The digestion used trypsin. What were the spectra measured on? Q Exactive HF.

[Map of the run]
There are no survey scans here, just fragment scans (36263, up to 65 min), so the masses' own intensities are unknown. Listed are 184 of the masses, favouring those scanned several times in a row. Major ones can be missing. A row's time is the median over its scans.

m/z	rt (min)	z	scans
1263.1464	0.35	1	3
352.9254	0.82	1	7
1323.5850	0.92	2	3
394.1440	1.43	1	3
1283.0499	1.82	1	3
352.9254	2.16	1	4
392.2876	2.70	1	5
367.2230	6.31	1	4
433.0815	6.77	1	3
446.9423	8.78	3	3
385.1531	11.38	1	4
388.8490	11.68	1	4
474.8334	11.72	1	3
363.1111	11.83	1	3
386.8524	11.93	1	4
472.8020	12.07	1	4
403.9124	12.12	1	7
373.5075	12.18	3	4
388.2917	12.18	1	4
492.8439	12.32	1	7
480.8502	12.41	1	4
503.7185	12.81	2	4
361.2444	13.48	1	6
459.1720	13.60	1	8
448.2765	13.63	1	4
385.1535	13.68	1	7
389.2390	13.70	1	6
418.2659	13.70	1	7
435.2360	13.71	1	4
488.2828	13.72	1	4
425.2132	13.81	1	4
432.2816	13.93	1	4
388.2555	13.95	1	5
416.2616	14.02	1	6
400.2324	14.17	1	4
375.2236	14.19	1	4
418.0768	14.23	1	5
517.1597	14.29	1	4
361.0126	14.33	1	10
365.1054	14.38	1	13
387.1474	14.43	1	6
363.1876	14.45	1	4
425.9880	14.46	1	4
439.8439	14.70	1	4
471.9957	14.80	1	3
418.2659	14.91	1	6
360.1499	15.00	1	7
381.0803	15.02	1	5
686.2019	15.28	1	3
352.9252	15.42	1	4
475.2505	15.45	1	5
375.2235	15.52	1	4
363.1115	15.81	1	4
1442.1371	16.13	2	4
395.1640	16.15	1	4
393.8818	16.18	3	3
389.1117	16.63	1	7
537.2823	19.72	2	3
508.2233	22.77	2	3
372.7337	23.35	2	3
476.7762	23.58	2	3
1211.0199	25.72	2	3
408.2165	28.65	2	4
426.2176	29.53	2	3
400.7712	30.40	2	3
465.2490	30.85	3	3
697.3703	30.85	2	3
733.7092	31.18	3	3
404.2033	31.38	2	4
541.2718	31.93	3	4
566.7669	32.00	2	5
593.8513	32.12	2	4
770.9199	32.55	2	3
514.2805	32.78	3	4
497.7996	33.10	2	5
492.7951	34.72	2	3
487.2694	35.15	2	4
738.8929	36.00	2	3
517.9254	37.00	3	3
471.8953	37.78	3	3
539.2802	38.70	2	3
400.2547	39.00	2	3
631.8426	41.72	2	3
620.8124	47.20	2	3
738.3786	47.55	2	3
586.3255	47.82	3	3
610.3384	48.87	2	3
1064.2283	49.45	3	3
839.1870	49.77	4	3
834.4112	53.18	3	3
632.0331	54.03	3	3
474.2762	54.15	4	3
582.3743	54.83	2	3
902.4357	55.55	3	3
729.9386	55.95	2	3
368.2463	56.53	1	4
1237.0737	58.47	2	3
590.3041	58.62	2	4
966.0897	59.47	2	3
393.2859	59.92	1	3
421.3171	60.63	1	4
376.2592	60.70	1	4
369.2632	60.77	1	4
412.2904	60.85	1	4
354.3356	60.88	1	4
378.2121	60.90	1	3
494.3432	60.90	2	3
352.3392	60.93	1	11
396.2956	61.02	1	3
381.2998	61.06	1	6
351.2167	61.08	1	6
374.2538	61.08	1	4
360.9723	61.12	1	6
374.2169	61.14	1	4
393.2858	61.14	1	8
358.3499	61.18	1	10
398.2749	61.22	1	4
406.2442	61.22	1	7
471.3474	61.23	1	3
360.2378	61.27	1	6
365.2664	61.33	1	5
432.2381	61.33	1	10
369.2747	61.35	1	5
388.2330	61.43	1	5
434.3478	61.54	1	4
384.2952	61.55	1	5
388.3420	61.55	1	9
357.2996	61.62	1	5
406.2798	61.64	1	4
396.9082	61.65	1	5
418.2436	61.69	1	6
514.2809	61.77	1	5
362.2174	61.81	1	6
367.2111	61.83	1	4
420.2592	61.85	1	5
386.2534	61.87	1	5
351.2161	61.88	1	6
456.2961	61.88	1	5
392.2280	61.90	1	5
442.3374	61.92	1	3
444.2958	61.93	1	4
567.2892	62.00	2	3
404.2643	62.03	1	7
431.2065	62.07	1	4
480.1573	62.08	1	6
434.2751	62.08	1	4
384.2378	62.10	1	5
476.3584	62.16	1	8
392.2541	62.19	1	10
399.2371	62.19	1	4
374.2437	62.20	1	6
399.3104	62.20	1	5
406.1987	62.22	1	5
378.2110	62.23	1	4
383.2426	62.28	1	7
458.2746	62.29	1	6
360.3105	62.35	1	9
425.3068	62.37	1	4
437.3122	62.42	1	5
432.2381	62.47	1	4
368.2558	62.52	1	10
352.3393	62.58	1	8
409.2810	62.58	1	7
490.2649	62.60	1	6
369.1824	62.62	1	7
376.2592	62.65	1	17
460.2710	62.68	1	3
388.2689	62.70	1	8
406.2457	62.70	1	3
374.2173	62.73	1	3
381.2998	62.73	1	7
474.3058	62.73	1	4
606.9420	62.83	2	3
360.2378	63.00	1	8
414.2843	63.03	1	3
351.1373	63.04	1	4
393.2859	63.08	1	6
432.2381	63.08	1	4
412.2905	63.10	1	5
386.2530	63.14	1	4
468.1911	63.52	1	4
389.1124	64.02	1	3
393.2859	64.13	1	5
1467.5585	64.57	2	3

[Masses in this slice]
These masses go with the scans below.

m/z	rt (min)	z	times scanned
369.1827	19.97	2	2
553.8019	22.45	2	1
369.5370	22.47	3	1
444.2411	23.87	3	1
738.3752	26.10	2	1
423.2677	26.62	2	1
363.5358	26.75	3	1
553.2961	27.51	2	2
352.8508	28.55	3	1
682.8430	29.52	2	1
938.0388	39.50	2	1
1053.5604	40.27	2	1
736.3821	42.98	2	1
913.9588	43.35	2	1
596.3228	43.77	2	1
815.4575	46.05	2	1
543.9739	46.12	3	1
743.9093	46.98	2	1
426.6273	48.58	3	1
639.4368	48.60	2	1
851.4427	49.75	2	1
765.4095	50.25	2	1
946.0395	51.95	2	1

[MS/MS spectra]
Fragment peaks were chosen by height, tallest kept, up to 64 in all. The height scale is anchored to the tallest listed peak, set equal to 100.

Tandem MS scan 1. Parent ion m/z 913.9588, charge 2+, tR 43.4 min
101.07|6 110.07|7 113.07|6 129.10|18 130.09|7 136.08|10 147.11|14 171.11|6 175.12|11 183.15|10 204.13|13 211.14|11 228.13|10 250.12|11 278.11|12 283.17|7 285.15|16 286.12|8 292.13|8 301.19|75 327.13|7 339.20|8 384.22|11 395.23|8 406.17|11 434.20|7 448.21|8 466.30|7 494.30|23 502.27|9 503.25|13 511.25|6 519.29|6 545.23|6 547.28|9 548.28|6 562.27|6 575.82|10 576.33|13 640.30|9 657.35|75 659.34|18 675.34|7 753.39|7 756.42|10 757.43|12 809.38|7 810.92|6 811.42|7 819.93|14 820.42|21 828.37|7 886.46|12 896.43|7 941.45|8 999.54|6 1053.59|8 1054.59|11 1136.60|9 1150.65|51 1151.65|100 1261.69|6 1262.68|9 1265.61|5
Annotation:
- 147.11: y1
- 204.13: y2
- 301.19: y3
- 886.46: y9
- 999.54: y10
- 1136.60: y11
- 819.93: y15^2+
- 286.12: b3
- 562.27: b5
- 828.37: b7
- 941.45: b8
- 129.10: y1-H2O
- 130.09: y1-NH3
- 283.17: y3-H2O
- 384.22: y4-H2O
- 810.92: y15-H2O^2+
- 811.42: y15-NH3^2+
- 285.15: int LNG
- 640.30: int PLYEH
- 753.39: int PLYEHI
- 110.07: imm H
- 136.08: imm Y
- 820.42: y15^2+ isotope
Rank 1: GMPLYEHIAELNGTPGK
P(correct): 99%

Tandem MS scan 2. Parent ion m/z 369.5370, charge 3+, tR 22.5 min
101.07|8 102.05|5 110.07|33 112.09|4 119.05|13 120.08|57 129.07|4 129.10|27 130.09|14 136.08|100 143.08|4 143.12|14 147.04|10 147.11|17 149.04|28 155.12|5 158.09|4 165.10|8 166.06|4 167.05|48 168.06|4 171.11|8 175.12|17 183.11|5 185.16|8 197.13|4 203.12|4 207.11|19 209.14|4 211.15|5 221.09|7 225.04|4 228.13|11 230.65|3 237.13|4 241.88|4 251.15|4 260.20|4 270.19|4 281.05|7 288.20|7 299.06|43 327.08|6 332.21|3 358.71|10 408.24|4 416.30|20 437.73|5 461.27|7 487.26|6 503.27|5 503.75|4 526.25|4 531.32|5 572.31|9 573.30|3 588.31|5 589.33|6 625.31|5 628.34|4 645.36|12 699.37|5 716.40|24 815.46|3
Annotation:
- 147.11: y1
- 416.30: y3
- 531.32: y4
- 645.36: y5
- 716.40: y6
- 358.71: y6^2+
- 815.46: y7
- 408.24: y7^2+
- 221.09: b2
- 129.10: y1-H2O
- 130.09: y1-NH3
- 628.34: y5-NH3
- 699.37: y6-NH3
- 228.13: int GAV
- 112.09: imm R-NH3
- 136.08: imm Y
Rank 1: YGAVANDIRK
P(correct): 98%

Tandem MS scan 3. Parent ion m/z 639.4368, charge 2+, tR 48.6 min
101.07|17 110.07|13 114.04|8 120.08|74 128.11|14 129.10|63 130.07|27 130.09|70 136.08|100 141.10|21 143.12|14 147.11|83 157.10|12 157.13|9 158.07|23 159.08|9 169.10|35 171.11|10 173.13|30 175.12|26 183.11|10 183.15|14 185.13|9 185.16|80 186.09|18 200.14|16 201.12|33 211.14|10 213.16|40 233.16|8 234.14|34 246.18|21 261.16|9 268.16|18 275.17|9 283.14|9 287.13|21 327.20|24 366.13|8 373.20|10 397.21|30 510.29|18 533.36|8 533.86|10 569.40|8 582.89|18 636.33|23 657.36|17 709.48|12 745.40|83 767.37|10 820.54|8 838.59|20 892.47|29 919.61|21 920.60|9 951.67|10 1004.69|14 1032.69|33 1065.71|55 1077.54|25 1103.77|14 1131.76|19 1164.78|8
Annotation:
- 147.11: y1
- 246.18: y2
- 569.40: y5
- 838.59: y7
- 951.67: y8
- 1065.71: y9
- 533.36: y9^2+
- 1164.78: y10
- 582.89: y10^2+
- 213.16: b2
- 327.20: b3
- 709.48: b6
- 919.61: b8
- 1032.69: b9
- 1131.76: b10
- 129.10: y1-H2O
- 130.09: y1-NH3
- 185.16: a2
- 1004.69: a9
- 1103.77: a10
- 533.86: y9^2+ isotope
Rank 1: IVNLLRPLLVK
P(correct): 99%

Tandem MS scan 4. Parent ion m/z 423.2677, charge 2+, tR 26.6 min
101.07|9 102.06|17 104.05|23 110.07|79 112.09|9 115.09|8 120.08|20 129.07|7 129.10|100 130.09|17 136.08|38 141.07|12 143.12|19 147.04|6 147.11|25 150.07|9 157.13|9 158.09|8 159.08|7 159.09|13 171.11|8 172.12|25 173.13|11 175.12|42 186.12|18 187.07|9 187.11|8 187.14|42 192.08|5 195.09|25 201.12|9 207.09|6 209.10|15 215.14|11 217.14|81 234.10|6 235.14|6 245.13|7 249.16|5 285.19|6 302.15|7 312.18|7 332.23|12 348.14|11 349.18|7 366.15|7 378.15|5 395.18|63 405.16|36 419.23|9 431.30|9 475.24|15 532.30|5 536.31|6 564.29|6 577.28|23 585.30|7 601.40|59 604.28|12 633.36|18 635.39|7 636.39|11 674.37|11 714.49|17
Annotation:
- 147.11: y1
- 332.23: y3
- 431.30: y4
- 601.40: y6
- 714.49: y7
- 245.13: b2
- 302.15: b3
- 129.10: y1-H2O
- 130.09: y1-NH3
- 217.14: a2
- 285.19: int VGK
- 104.05: imm M
Rank 1: MIGLVGKK
P(correct): 99%

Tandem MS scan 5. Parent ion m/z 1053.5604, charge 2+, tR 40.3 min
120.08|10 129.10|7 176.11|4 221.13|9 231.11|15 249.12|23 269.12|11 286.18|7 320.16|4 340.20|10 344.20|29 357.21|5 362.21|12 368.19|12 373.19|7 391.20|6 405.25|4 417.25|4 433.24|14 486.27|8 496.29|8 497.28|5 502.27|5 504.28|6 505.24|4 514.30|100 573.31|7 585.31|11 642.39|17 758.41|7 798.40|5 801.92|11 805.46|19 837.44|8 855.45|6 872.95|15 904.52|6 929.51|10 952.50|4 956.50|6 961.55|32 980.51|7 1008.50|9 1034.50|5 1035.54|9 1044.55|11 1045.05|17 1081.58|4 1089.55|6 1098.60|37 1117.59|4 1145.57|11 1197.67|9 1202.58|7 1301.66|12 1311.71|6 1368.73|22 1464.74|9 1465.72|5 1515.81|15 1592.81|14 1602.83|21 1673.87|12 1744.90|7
Annotation:
- 417.25: y4
- 514.30: y5
- 642.39: y6
- 805.46: y7
- 904.52: y8
- 961.55: y9
- 1098.60: y10
- 1197.67: y11
- 1311.71: y12
- 1368.73: y13
- 1515.81: y14
- 758.41: y14^2+
- 1602.83: y15
- 801.92: y15^2+
- 1673.87: y16
- 837.44: y16^2+
- 1744.90: y17
- 872.95: y17^2+
- 929.51: y18^2+
- 249.12: b2
- 362.21: b3
- 433.24: b4
- 504.28: b5
- 1008.50: b10
- 1145.57: b11
- 1202.58: b12
- 1301.66: b13
- 1464.74: b14
- 1592.81: b15
- 980.51: b19^2+
- 129.10: y1-H2O
- 497.28: y5-NH3
- 1081.58: y10-NH3
- 231.11: b2-H2O
- 344.20: b3-H2O
- 486.27: b5-H2O
- 573.31: b6-H2O
- 221.13: a2
- 405.25: a4
- 1044.55: p-H2O^2+
- 1045.05: p-NH3^2+
- 269.12: int PGN
- 286.18: int TIA
- 320.16: int GVY
- 357.21: int TIAA
- 368.19: int PGNV
- 120.08: imm F
Rank 1: FTIAASFGNVHGVYKPGNVK
P(correct): 99%

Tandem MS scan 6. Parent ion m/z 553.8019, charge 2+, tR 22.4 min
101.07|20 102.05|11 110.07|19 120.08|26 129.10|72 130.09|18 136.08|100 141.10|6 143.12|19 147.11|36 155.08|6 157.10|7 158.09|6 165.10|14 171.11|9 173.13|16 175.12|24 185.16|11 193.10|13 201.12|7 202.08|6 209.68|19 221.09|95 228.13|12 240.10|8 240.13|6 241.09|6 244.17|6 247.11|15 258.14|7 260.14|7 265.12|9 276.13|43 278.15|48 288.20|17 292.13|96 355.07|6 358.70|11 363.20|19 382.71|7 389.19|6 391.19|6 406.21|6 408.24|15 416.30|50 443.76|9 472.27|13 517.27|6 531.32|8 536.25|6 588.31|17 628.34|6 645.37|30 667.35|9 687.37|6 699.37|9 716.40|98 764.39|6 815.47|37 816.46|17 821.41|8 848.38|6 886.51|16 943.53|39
The same neutral mass as scan 2, at another charge and at about the same time. Shared peaks include that scan's y1, y3, y4, y5, y6, y6^2+, y7 and y7^2+.
Annotation:
- 147.11: y1
- 416.30: y3
- 531.32: y4
- 645.37: y5
- 716.40: y6
- 358.70: y6^2+
- 815.47: y7
- 408.24: y7^2+
- 886.51: y8
- 443.76: y8^2+
- 943.53: y9
- 472.27: y9^2+
- 221.09: b2
- 292.13: b3
- 391.19: b4
- 129.10: y1-H2O
- 130.09: y1-NH3
- 628.34: y5-NH3
- 699.37: y6-NH3
- 193.10: a2
- 363.20: a4
- 143.12: int AV-CO
- 171.11: int AV
- 228.13: int GAV
- 136.08: imm Y
Rank 1: YGAVANDIRK
P(correct): 99%

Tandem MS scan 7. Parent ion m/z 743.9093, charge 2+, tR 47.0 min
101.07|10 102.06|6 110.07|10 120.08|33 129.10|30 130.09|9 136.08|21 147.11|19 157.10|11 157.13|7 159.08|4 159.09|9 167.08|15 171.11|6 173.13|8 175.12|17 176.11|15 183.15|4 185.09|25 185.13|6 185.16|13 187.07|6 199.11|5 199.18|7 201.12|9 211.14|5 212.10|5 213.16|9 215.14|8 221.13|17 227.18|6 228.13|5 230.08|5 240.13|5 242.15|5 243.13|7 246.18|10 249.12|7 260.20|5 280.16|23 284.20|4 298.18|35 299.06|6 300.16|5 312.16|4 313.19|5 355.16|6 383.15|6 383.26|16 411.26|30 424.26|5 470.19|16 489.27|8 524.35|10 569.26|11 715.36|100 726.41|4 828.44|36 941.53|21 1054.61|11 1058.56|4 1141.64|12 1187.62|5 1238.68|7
Annotation:
- 147.11: y1
- 246.18: y2
- 489.27: y4
- 715.36: y6
- 828.44: y7
- 941.53: y8
- 1054.61: y9
- 1141.64: y10
- 249.12: b2
- 129.10: y1-H2O
- 130.09: y1-NH3
- 221.13: a2
- 280.16: int PSL-H2O
- 298.18: int PSL
- 355.16: int PEQ
- 411.26: int PSLI
- 470.19: int PEQD
- 524.35: int PSLII
- 101.07: imm Q
- 102.06: imm E
- 120.08: imm F
Rank 1: FTPSLIIPEQDVK
P(correct): 99%

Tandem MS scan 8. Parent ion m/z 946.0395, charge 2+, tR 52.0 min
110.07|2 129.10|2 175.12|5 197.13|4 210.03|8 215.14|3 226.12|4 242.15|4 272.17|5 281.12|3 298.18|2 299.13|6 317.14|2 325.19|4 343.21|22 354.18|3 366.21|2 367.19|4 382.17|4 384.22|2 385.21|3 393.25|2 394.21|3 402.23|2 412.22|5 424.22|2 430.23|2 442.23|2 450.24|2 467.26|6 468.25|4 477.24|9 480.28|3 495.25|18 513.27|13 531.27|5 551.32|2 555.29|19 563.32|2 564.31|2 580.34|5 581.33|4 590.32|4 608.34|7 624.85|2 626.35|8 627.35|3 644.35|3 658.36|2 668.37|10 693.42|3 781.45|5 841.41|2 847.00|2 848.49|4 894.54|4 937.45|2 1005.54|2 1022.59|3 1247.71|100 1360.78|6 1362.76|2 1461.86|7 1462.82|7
Annotation:
- 175.12: y1
- 272.17: y2
- 343.21: y3
- 555.29: y5
- 668.37: y6
- 781.45: y7
- 894.54: y8
- 1022.59: y9
- 1247.71: y11
- 1360.78: y12
- 1461.86: y13
- 317.14: b4
- 430.23: b5
- 531.27: b6
- 644.35: b7
- 299.13: b4-H2O
- 412.22: b5-H2O
- 513.27: b6-H2O
- 626.35: b7-H2O
- 402.23: a5
- 197.13: int TL-H2O
- 215.14: int TL
- 226.12: int PQ
- 242.15: int QL
- 354.18: int PQQ
- 467.26: int IPQQ
- 580.34: int PQQLI
- 693.42: int PQQLIL
Rank 1: AGSTLTIPQQLILPDAPR
P(correct): 99%

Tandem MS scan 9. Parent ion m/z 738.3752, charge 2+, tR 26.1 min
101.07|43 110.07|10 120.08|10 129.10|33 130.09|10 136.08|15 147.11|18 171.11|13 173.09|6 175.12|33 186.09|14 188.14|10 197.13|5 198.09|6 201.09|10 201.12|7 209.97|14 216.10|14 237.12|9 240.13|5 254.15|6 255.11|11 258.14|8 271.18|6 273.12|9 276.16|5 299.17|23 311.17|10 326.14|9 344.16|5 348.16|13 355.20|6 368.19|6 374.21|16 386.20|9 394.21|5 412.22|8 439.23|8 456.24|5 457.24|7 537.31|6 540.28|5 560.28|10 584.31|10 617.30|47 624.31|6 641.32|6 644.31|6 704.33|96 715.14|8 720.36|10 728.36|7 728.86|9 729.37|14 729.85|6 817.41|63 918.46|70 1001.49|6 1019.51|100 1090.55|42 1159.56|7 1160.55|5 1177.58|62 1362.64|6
Annotation:
- 175.12: y1
- 374.21: y3
- 560.28: y5
- 617.30: y6
- 704.33: y7
- 817.41: y8
- 918.46: y9
- 1019.51: y10
- 1090.55: y11
- 1177.58: y12
- 171.11: b2
- 299.17: b3
- 386.20: b4
- 457.24: b5
- 344.16: y7-NH3^2+
- 1001.49: y10-H2O
- 1159.56: y12-H2O
- 1160.55: y12-NH3
- 644.31: y13-H2O^2+
- 368.19: b4-H2O
- 439.23: b5-H2O
- 540.28: b6-H2O
- 641.32: b7-H2O
- 271.18: a3
- 729.37: p-H2O^2+
- 173.09: int AT
- 186.09: int GQ
- 198.09: int QS-H2O
- 201.09: int EA
- 201.12: int LS
- 216.10: int QS
- 240.13: int LSG-H2O
- 255.11: int GQS-H2O
- 258.14: int LSG
- 273.12: int GQS
- 101.07: imm Q
Rank 1: LGQSATTLSGGEAQR
P(correct): 99%

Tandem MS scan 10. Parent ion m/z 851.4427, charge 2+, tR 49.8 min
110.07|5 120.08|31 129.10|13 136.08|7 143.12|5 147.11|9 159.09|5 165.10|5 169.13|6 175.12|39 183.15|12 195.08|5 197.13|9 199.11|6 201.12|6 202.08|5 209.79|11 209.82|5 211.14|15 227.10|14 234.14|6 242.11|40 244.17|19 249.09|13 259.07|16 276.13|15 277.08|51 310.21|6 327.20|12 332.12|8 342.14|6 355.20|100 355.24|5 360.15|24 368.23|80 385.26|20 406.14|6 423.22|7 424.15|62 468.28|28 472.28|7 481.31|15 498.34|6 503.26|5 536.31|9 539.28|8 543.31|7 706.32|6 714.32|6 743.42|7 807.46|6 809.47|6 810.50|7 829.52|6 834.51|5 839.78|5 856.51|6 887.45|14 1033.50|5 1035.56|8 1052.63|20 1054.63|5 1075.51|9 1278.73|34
Annotation: no assignments
Rank 1: none found

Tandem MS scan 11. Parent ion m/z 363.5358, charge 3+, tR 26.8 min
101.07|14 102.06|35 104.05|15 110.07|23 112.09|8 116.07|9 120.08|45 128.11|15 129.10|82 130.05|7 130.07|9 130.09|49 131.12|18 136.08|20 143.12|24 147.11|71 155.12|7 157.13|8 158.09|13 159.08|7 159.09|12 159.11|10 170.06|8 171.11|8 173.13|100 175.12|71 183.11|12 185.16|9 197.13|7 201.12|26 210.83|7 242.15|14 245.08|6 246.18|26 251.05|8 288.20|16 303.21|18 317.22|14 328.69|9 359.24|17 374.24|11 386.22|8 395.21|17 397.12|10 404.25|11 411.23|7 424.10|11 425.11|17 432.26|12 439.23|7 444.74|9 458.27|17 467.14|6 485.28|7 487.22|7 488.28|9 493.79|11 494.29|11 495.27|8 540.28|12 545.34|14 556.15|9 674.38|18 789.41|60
Annotation:
- 175.12: y1
- 303.21: y2
- 432.26: y3
- 545.34: y4
- 674.38: y5
- 789.41: y6
- 395.21: y6^2+
- 444.74: y7^2+
- 201.12: b2
- 158.09: y1-NH3
- 328.69: y5-H2O^2+
- 183.11: b2-H2O
- 173.13: a2
- 102.06: imm E
- 112.09: imm R-NH3
Rank 1: VTVN[Deamidated]EIEKR
P(correct): 99%

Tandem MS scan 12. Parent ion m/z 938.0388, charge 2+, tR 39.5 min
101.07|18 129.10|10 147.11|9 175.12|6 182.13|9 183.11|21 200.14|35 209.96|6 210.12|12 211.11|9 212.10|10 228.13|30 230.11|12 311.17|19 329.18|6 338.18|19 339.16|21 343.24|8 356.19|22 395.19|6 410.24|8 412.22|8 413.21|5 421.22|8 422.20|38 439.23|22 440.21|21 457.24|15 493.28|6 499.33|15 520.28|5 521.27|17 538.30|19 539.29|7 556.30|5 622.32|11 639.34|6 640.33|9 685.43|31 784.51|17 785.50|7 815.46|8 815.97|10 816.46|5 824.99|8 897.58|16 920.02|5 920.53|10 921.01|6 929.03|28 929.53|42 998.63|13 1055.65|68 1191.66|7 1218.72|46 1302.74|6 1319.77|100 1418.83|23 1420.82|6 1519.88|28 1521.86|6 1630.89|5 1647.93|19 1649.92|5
Annotation:
- 147.11: y1
- 343.24: y3
- 499.33: y4
- 685.43: y6
- 897.58: y8
- 998.63: y9
- 1055.65: y10
- 1218.72: y11
- 1319.77: y12
- 1418.83: y13
- 1519.88: y14
- 1647.93: y15
- 228.13: b2
- 356.19: b3
- 457.24: b4
- 556.30: b5
- 129.10: y1-H2O
- 1302.74: y12-NH3
- 210.12: b2-H2O
- 211.11: b2-NH3
- 338.18: b3-H2O
- 339.16: b3-NH3
- 439.23: b4-H2O
- 440.21: b4-NH3
- 538.30: b5-H2O
- 639.34: b6-H2O
- 640.33: b6-NH3
- 101.07: a1
- 200.14: a2
- 929.03: p-H2O^2+
- 212.10: int QT-H2O
- 230.11: int QT
- 311.17: int VQT-H2O
- 329.18: int VQT
- 929.53: p-H2O^2+ isotope
Rank 1: QVQTVTYGTLVSVRPVK
P(correct): 99%

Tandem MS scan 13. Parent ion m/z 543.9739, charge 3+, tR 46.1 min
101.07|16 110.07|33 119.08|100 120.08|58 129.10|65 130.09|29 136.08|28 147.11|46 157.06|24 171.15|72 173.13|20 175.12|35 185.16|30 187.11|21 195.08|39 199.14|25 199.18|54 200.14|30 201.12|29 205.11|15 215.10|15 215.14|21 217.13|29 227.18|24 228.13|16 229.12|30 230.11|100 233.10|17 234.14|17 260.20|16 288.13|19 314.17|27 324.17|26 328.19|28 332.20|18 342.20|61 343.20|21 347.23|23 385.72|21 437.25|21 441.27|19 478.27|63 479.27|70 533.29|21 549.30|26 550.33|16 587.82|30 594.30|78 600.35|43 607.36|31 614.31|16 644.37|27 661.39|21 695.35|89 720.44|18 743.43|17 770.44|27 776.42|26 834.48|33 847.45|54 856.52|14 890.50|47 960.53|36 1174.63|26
Annotation:
- 147.11: y1
- 234.14: y2
- 347.23: y3
- 533.29: y5
- 661.39: y6
- 776.42: y7
- 847.45: y8
- 960.53: y9
- 1174.63: y11
- 587.82: y11^2+
- 644.37: y12^2+
- 230.11: b2
- 343.20: b3
- 129.10: y1-H2O
- 130.09: y1-NH3
- 328.19: int IDV
- 342.20: int LID
- 441.27: int LIDV
- 101.07: imm Q
Rank 1: TQLIDVIADKADLSK
P(correct): 99%
Probable co-eluting peptide: VVDLLAPYAK, 2+, precursor 544.82. Ions: b2 199.14, b3 314.17, y4 478.27, y5 549.30, y8 890.50

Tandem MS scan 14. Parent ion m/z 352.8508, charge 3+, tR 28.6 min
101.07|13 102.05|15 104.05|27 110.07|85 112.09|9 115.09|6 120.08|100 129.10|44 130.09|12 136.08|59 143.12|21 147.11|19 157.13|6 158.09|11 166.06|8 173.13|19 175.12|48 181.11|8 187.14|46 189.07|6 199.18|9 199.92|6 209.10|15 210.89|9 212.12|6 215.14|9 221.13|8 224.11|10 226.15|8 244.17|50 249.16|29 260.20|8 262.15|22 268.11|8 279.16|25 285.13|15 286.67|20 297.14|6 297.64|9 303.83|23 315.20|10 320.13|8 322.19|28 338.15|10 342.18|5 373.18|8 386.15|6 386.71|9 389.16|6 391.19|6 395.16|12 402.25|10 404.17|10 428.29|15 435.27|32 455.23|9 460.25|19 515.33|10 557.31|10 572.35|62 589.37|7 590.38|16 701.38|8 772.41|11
Annotation:
- 175.12: y1
- 322.19: y2
- 435.27: y3
- 286.67: y4^2+
- 701.38: y5
- 772.41: y6
- 386.71: y6^2+
- 455.23: y7^2+
- 303.83: y7^3+
- 285.13: b2
- 158.09: y1-NH3
- 342.18: y5-H2O^2+
- 320.13: int HAE-H2O
- 338.15: int HAE
- 102.05: imm E
- 110.07: imm H
- 112.09: imm R-NH3
- 120.08: imm F
Rank 1: FHAEHLFR
P(correct): 99%

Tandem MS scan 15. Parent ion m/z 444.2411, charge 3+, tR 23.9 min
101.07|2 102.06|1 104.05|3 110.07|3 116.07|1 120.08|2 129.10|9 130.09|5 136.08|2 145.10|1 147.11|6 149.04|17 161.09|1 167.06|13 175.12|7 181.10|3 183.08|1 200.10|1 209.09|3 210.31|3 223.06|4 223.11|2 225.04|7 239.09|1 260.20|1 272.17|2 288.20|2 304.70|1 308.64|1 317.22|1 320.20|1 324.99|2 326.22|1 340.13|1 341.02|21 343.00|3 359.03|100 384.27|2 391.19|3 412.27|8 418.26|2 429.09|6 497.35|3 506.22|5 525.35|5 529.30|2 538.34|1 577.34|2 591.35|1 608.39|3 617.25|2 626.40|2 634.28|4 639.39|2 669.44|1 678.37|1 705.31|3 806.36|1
Annotation:
- 175.12: y1
- 391.19: y3
- 506.22: y4
- 634.28: y5
- 705.31: y6
- 806.36: y7
- 412.27: b4
- 525.35: b5
- 626.40: b6
- 617.25: y5-NH3
- 308.64: y5-H2O^2+
- 608.39: b6-H2O
- 304.70: b6-H2O^2+
- 384.27: a4
- 101.07: imm Q
- 102.06: imm E
Rank 1: RLAAITAQDSER
P(correct): 99%

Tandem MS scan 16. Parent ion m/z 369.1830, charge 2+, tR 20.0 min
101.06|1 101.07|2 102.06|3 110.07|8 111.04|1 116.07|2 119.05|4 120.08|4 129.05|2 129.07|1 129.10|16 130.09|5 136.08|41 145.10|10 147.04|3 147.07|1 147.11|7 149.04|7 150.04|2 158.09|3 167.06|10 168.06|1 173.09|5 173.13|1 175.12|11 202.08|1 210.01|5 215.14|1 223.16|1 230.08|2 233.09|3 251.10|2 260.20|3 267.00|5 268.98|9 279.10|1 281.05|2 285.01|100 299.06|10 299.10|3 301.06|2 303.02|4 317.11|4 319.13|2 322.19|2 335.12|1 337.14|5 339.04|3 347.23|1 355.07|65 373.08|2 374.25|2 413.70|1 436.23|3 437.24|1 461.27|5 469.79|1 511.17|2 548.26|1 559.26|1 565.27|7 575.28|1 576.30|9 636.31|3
Annotation: no assignments
Rank 1: none found

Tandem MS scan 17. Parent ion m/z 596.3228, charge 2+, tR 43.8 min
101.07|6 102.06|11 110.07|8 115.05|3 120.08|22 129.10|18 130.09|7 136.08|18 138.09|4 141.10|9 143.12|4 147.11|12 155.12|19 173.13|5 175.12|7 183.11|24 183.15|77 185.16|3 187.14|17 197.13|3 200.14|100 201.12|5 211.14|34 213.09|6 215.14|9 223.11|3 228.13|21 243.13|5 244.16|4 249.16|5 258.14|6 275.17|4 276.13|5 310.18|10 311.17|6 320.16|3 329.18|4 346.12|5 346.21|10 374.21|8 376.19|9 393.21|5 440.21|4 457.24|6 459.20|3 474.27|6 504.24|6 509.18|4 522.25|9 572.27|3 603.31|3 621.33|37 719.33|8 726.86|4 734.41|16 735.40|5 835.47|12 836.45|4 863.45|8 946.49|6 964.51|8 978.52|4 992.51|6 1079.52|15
Annotation: no assignments
Rank 1: none found

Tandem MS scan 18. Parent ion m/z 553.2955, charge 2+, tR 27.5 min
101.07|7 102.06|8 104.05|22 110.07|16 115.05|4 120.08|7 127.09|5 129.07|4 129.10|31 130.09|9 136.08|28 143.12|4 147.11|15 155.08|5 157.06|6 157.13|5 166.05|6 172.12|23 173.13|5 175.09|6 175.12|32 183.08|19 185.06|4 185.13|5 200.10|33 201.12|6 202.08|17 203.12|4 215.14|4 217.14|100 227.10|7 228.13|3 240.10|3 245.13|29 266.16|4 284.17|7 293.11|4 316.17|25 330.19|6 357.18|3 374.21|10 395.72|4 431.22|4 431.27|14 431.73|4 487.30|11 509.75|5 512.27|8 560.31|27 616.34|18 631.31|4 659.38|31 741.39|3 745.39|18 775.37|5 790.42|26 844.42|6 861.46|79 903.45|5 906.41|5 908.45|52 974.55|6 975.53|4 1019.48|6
Annotation:
- 175.12: y1
- 431.27: y4
- 560.31: y5
- 659.38: y6
- 330.19: y6^2+
- 790.42: y7
- 395.72: y7^2+
- 861.46: y8
- 974.55: y9
- 245.13: b2
- 316.17: b3
- 217.14: a2
- 101.07: int GA-CO
- 129.07: int GA
- 157.13: int IA-CO
- 185.13: int IA
- 102.06: imm E
- 104.05: imm M
Rank 1: MIAMVEGAKR
P(correct): 99%

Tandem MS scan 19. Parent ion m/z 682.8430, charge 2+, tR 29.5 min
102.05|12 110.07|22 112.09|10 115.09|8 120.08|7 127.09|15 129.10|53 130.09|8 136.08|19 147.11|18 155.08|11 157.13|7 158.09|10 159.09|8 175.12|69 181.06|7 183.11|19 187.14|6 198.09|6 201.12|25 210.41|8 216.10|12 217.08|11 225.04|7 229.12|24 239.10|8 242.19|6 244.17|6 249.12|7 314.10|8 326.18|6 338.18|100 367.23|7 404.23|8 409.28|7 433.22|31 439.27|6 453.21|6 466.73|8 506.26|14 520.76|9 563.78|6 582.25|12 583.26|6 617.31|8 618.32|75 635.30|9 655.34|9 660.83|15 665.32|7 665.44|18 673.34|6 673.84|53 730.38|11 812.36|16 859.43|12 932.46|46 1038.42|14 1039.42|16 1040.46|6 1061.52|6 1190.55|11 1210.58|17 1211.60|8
Annotation:
- 175.12: y1
- 506.26: y4
- 635.30: y5
- 932.46: y8
- 466.73: y8^2+
- 618.32: y10^2+
- 433.22: b3
- 617.31: b5
- 730.38: b6
- 859.43: b7
- 1061.52: b9
- 1190.55: b10
- 158.09: y1-NH3
- 102.05: a1
- 249.12: a2
- 673.84: p-H2O^2+
- 112.09: imm R-NH3
- 120.08: imm F
Rank 1: EFRPSIETTER
P(correct): 99%

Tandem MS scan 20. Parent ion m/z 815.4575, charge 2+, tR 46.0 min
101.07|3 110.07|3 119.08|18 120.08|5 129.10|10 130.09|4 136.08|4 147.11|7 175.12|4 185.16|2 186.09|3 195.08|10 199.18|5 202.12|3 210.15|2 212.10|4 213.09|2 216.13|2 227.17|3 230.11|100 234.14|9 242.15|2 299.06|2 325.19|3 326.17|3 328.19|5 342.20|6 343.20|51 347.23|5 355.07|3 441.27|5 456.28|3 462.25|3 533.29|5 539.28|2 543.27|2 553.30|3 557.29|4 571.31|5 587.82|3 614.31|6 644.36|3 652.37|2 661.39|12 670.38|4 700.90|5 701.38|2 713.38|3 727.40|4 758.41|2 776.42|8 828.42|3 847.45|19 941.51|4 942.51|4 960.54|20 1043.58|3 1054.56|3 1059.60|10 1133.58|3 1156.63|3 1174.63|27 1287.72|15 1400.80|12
Same neutral mass as scan 13, at another charge and at about the same time. The peaks in common include scan 13's y5, y6, y7, y8, y9, y11, y11^2+ and y12^2+.
Annotation:
- 147.11: y1
- 234.14: y2
- 347.23: y3
- 462.25: y4
- 533.29: y5
- 661.39: y6
- 776.42: y7
- 847.45: y8
- 960.54: y9
- 1059.60: y10
- 1174.63: y11
- 587.82: y11^2+
- 1287.72: y12
- 644.36: y12^2+
- 1400.80: y13
- 700.90: y13^2+
- 230.11: b2
- 343.20: b3
- 456.28: b4
- 571.31: b5
- 670.38: b6
- 129.10: y1-H2O
- 130.09: y1-NH3
- 216.13: y2-H2O
- 758.41: y7-H2O
- 1156.63: y11-H2O
- 212.10: b2-H2O
- 213.09: b2-NH3
- 325.19: b3-H2O
- 326.17: b3-NH3
- 553.30: b5-H2O
- 652.37: b6-H2O
- 202.12: a2
- 199.18: int LI-CO
- 227.17: int LI
- 242.15: int QL
- 328.19: int IDV
- 342.20: int LID
- 441.27: int LIDV
- 101.07: imm Q
Rank 1: TQLIDVIADKADLSK
P(correct): 99%

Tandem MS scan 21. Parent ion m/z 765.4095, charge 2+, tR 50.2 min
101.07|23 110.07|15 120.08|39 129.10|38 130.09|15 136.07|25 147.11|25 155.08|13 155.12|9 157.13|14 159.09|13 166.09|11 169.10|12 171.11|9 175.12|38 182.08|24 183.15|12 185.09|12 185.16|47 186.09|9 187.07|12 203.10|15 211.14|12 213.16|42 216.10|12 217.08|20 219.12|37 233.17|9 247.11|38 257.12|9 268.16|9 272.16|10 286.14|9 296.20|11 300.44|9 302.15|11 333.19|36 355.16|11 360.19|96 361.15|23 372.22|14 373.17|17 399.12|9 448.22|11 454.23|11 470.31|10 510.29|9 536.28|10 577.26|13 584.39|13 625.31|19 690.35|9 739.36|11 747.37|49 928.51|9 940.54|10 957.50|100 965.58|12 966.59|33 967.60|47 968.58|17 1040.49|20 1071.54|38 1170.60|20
Annotation:
- 147.11: y1
- 333.19: y2
- 448.22: y3
- 577.26: y4
- 690.35: y5
- 747.37: y6
- 957.50: y8
- 1071.54: y9
- 536.28: y9^2+
- 1170.60: y10
- 213.16: b2
- 360.19: b3
- 129.10: y1-H2O
- 130.09: y1-NH3
- 296.20: b3-CH4SO
- 185.16: a2
- 268.16: int PIG
- 361.15: int M[Oxidation]VN
- 510.29: int PIGLE
- 159.09: imm W
Rank 1: LVM[Oxidation]VNPIGLEDWK
P(correct): 90%

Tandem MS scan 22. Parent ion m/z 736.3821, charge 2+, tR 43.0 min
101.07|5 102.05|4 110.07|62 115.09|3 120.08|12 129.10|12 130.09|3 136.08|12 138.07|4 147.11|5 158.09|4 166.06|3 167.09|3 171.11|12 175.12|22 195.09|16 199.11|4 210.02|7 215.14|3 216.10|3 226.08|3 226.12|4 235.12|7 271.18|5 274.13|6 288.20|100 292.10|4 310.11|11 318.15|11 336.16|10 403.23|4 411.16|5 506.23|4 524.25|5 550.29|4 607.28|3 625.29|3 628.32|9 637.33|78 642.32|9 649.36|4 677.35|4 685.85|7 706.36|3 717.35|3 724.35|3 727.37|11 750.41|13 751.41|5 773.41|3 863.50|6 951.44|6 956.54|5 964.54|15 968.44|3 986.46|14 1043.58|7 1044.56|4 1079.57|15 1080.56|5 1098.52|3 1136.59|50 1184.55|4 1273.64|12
Annotation:
- 175.12: y1
- 288.20: y2
- 403.23: y3
- 550.29: y4
- 649.36: y5
- 750.41: y6
- 863.50: y7
- 964.54: y8
- 1079.57: y9
- 1136.59: y10
- 1273.64: y11
- 637.33: y11^2+
- 685.85: y12^2+
- 199.11: b2
- 336.16: b3
- 1184.55: b11
- 158.09: y1-NH3
- 271.18: y2-NH3
- 628.32: y11-H2O^2+
- 677.35: y12-NH3^2+
- 318.15: b3-H2O
- 171.11: a2
- 727.37: p-H2O^2+
- 167.09: int HG-CO
- 195.09: int HG
- 215.14: int TI
- 235.12: int PH
- 310.11: int HGD
- 411.16: int HGDT
- 110.07: imm H
- 120.08: imm F
Rank 1: TPHGDTITVFDLR
P(correct): 99%

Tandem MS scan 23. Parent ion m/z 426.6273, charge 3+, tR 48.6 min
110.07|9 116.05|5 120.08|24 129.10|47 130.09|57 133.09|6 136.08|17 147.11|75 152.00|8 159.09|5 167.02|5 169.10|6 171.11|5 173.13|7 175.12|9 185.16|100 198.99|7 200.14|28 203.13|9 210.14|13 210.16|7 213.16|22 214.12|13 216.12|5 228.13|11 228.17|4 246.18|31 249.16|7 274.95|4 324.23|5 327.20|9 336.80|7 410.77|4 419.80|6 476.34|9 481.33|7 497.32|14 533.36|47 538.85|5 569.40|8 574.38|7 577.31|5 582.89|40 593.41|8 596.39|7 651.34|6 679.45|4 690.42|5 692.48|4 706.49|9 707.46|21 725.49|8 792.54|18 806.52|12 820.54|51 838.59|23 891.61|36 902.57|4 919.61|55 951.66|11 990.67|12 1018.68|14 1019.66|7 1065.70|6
The same neutral mass as scan 3, in a different charge state and at about the same time. The peaks in common include that scan's y1, y2, y5, y7, y8, y9, y9^2+ and y10^2+.
Annotation:
- 147.11: y1
- 246.18: y2
- 569.40: y5
- 725.49: y6
- 838.59: y7
- 419.80: y7^2+
- 951.66: y8
- 476.34: y8^2+
- 1065.70: y9
- 533.36: y9^2+
- 582.89: y10^2+
- 213.16: b2
- 327.20: b3
- 806.52: b7
- 919.61: b8
- 129.10: y1-H2O
- 130.09: y1-NH3
- 228.17: y2-H2O
- 574.38: y10-NH3^2+
- 902.57: b8-NH3
- 185.16: a2
- 891.61: a8
- 200.14: int NL-CO
- 214.12: int VN
- 228.13: int NL
- 324.23: int PLL
- 497.32: int NLLR
Rank 1: IVNLLRPLLVK
P(correct): 99%

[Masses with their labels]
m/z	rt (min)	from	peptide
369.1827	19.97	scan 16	no label
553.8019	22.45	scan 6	YGAVANDIRK
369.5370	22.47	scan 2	YGAVANDIRK
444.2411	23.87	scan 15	RLAAITAQDSER
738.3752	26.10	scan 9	LGQSATTLSGGEAQR
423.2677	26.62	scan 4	MIGLVGKK
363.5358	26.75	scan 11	VTVN[Deamidated]EIEKR
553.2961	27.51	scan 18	MIAMVEGAKR
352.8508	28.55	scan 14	FHAEHLFR
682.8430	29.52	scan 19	EFRPSIETTER
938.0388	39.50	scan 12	QVQTVTYGTLVSVRPVK
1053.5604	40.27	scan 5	FTIAASFGNVHGVYKPGNVK
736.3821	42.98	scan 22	TPHGDTITVFDLR
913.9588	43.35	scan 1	GMPLYEHIAELNGTPGK
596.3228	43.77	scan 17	no label
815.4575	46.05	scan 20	TQLIDVIADKADLSK
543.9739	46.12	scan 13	TQLIDVIADKADLSK
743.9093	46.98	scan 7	FTPSLIIPEQDVK
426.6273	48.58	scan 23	IVNLLRPLLVK
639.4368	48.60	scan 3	IVNLLRPLLVK
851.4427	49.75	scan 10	no label
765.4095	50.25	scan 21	LVM[Oxidation]VNPIGLEDWK
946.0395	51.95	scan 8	AGSTLTIPQQLILPDAPR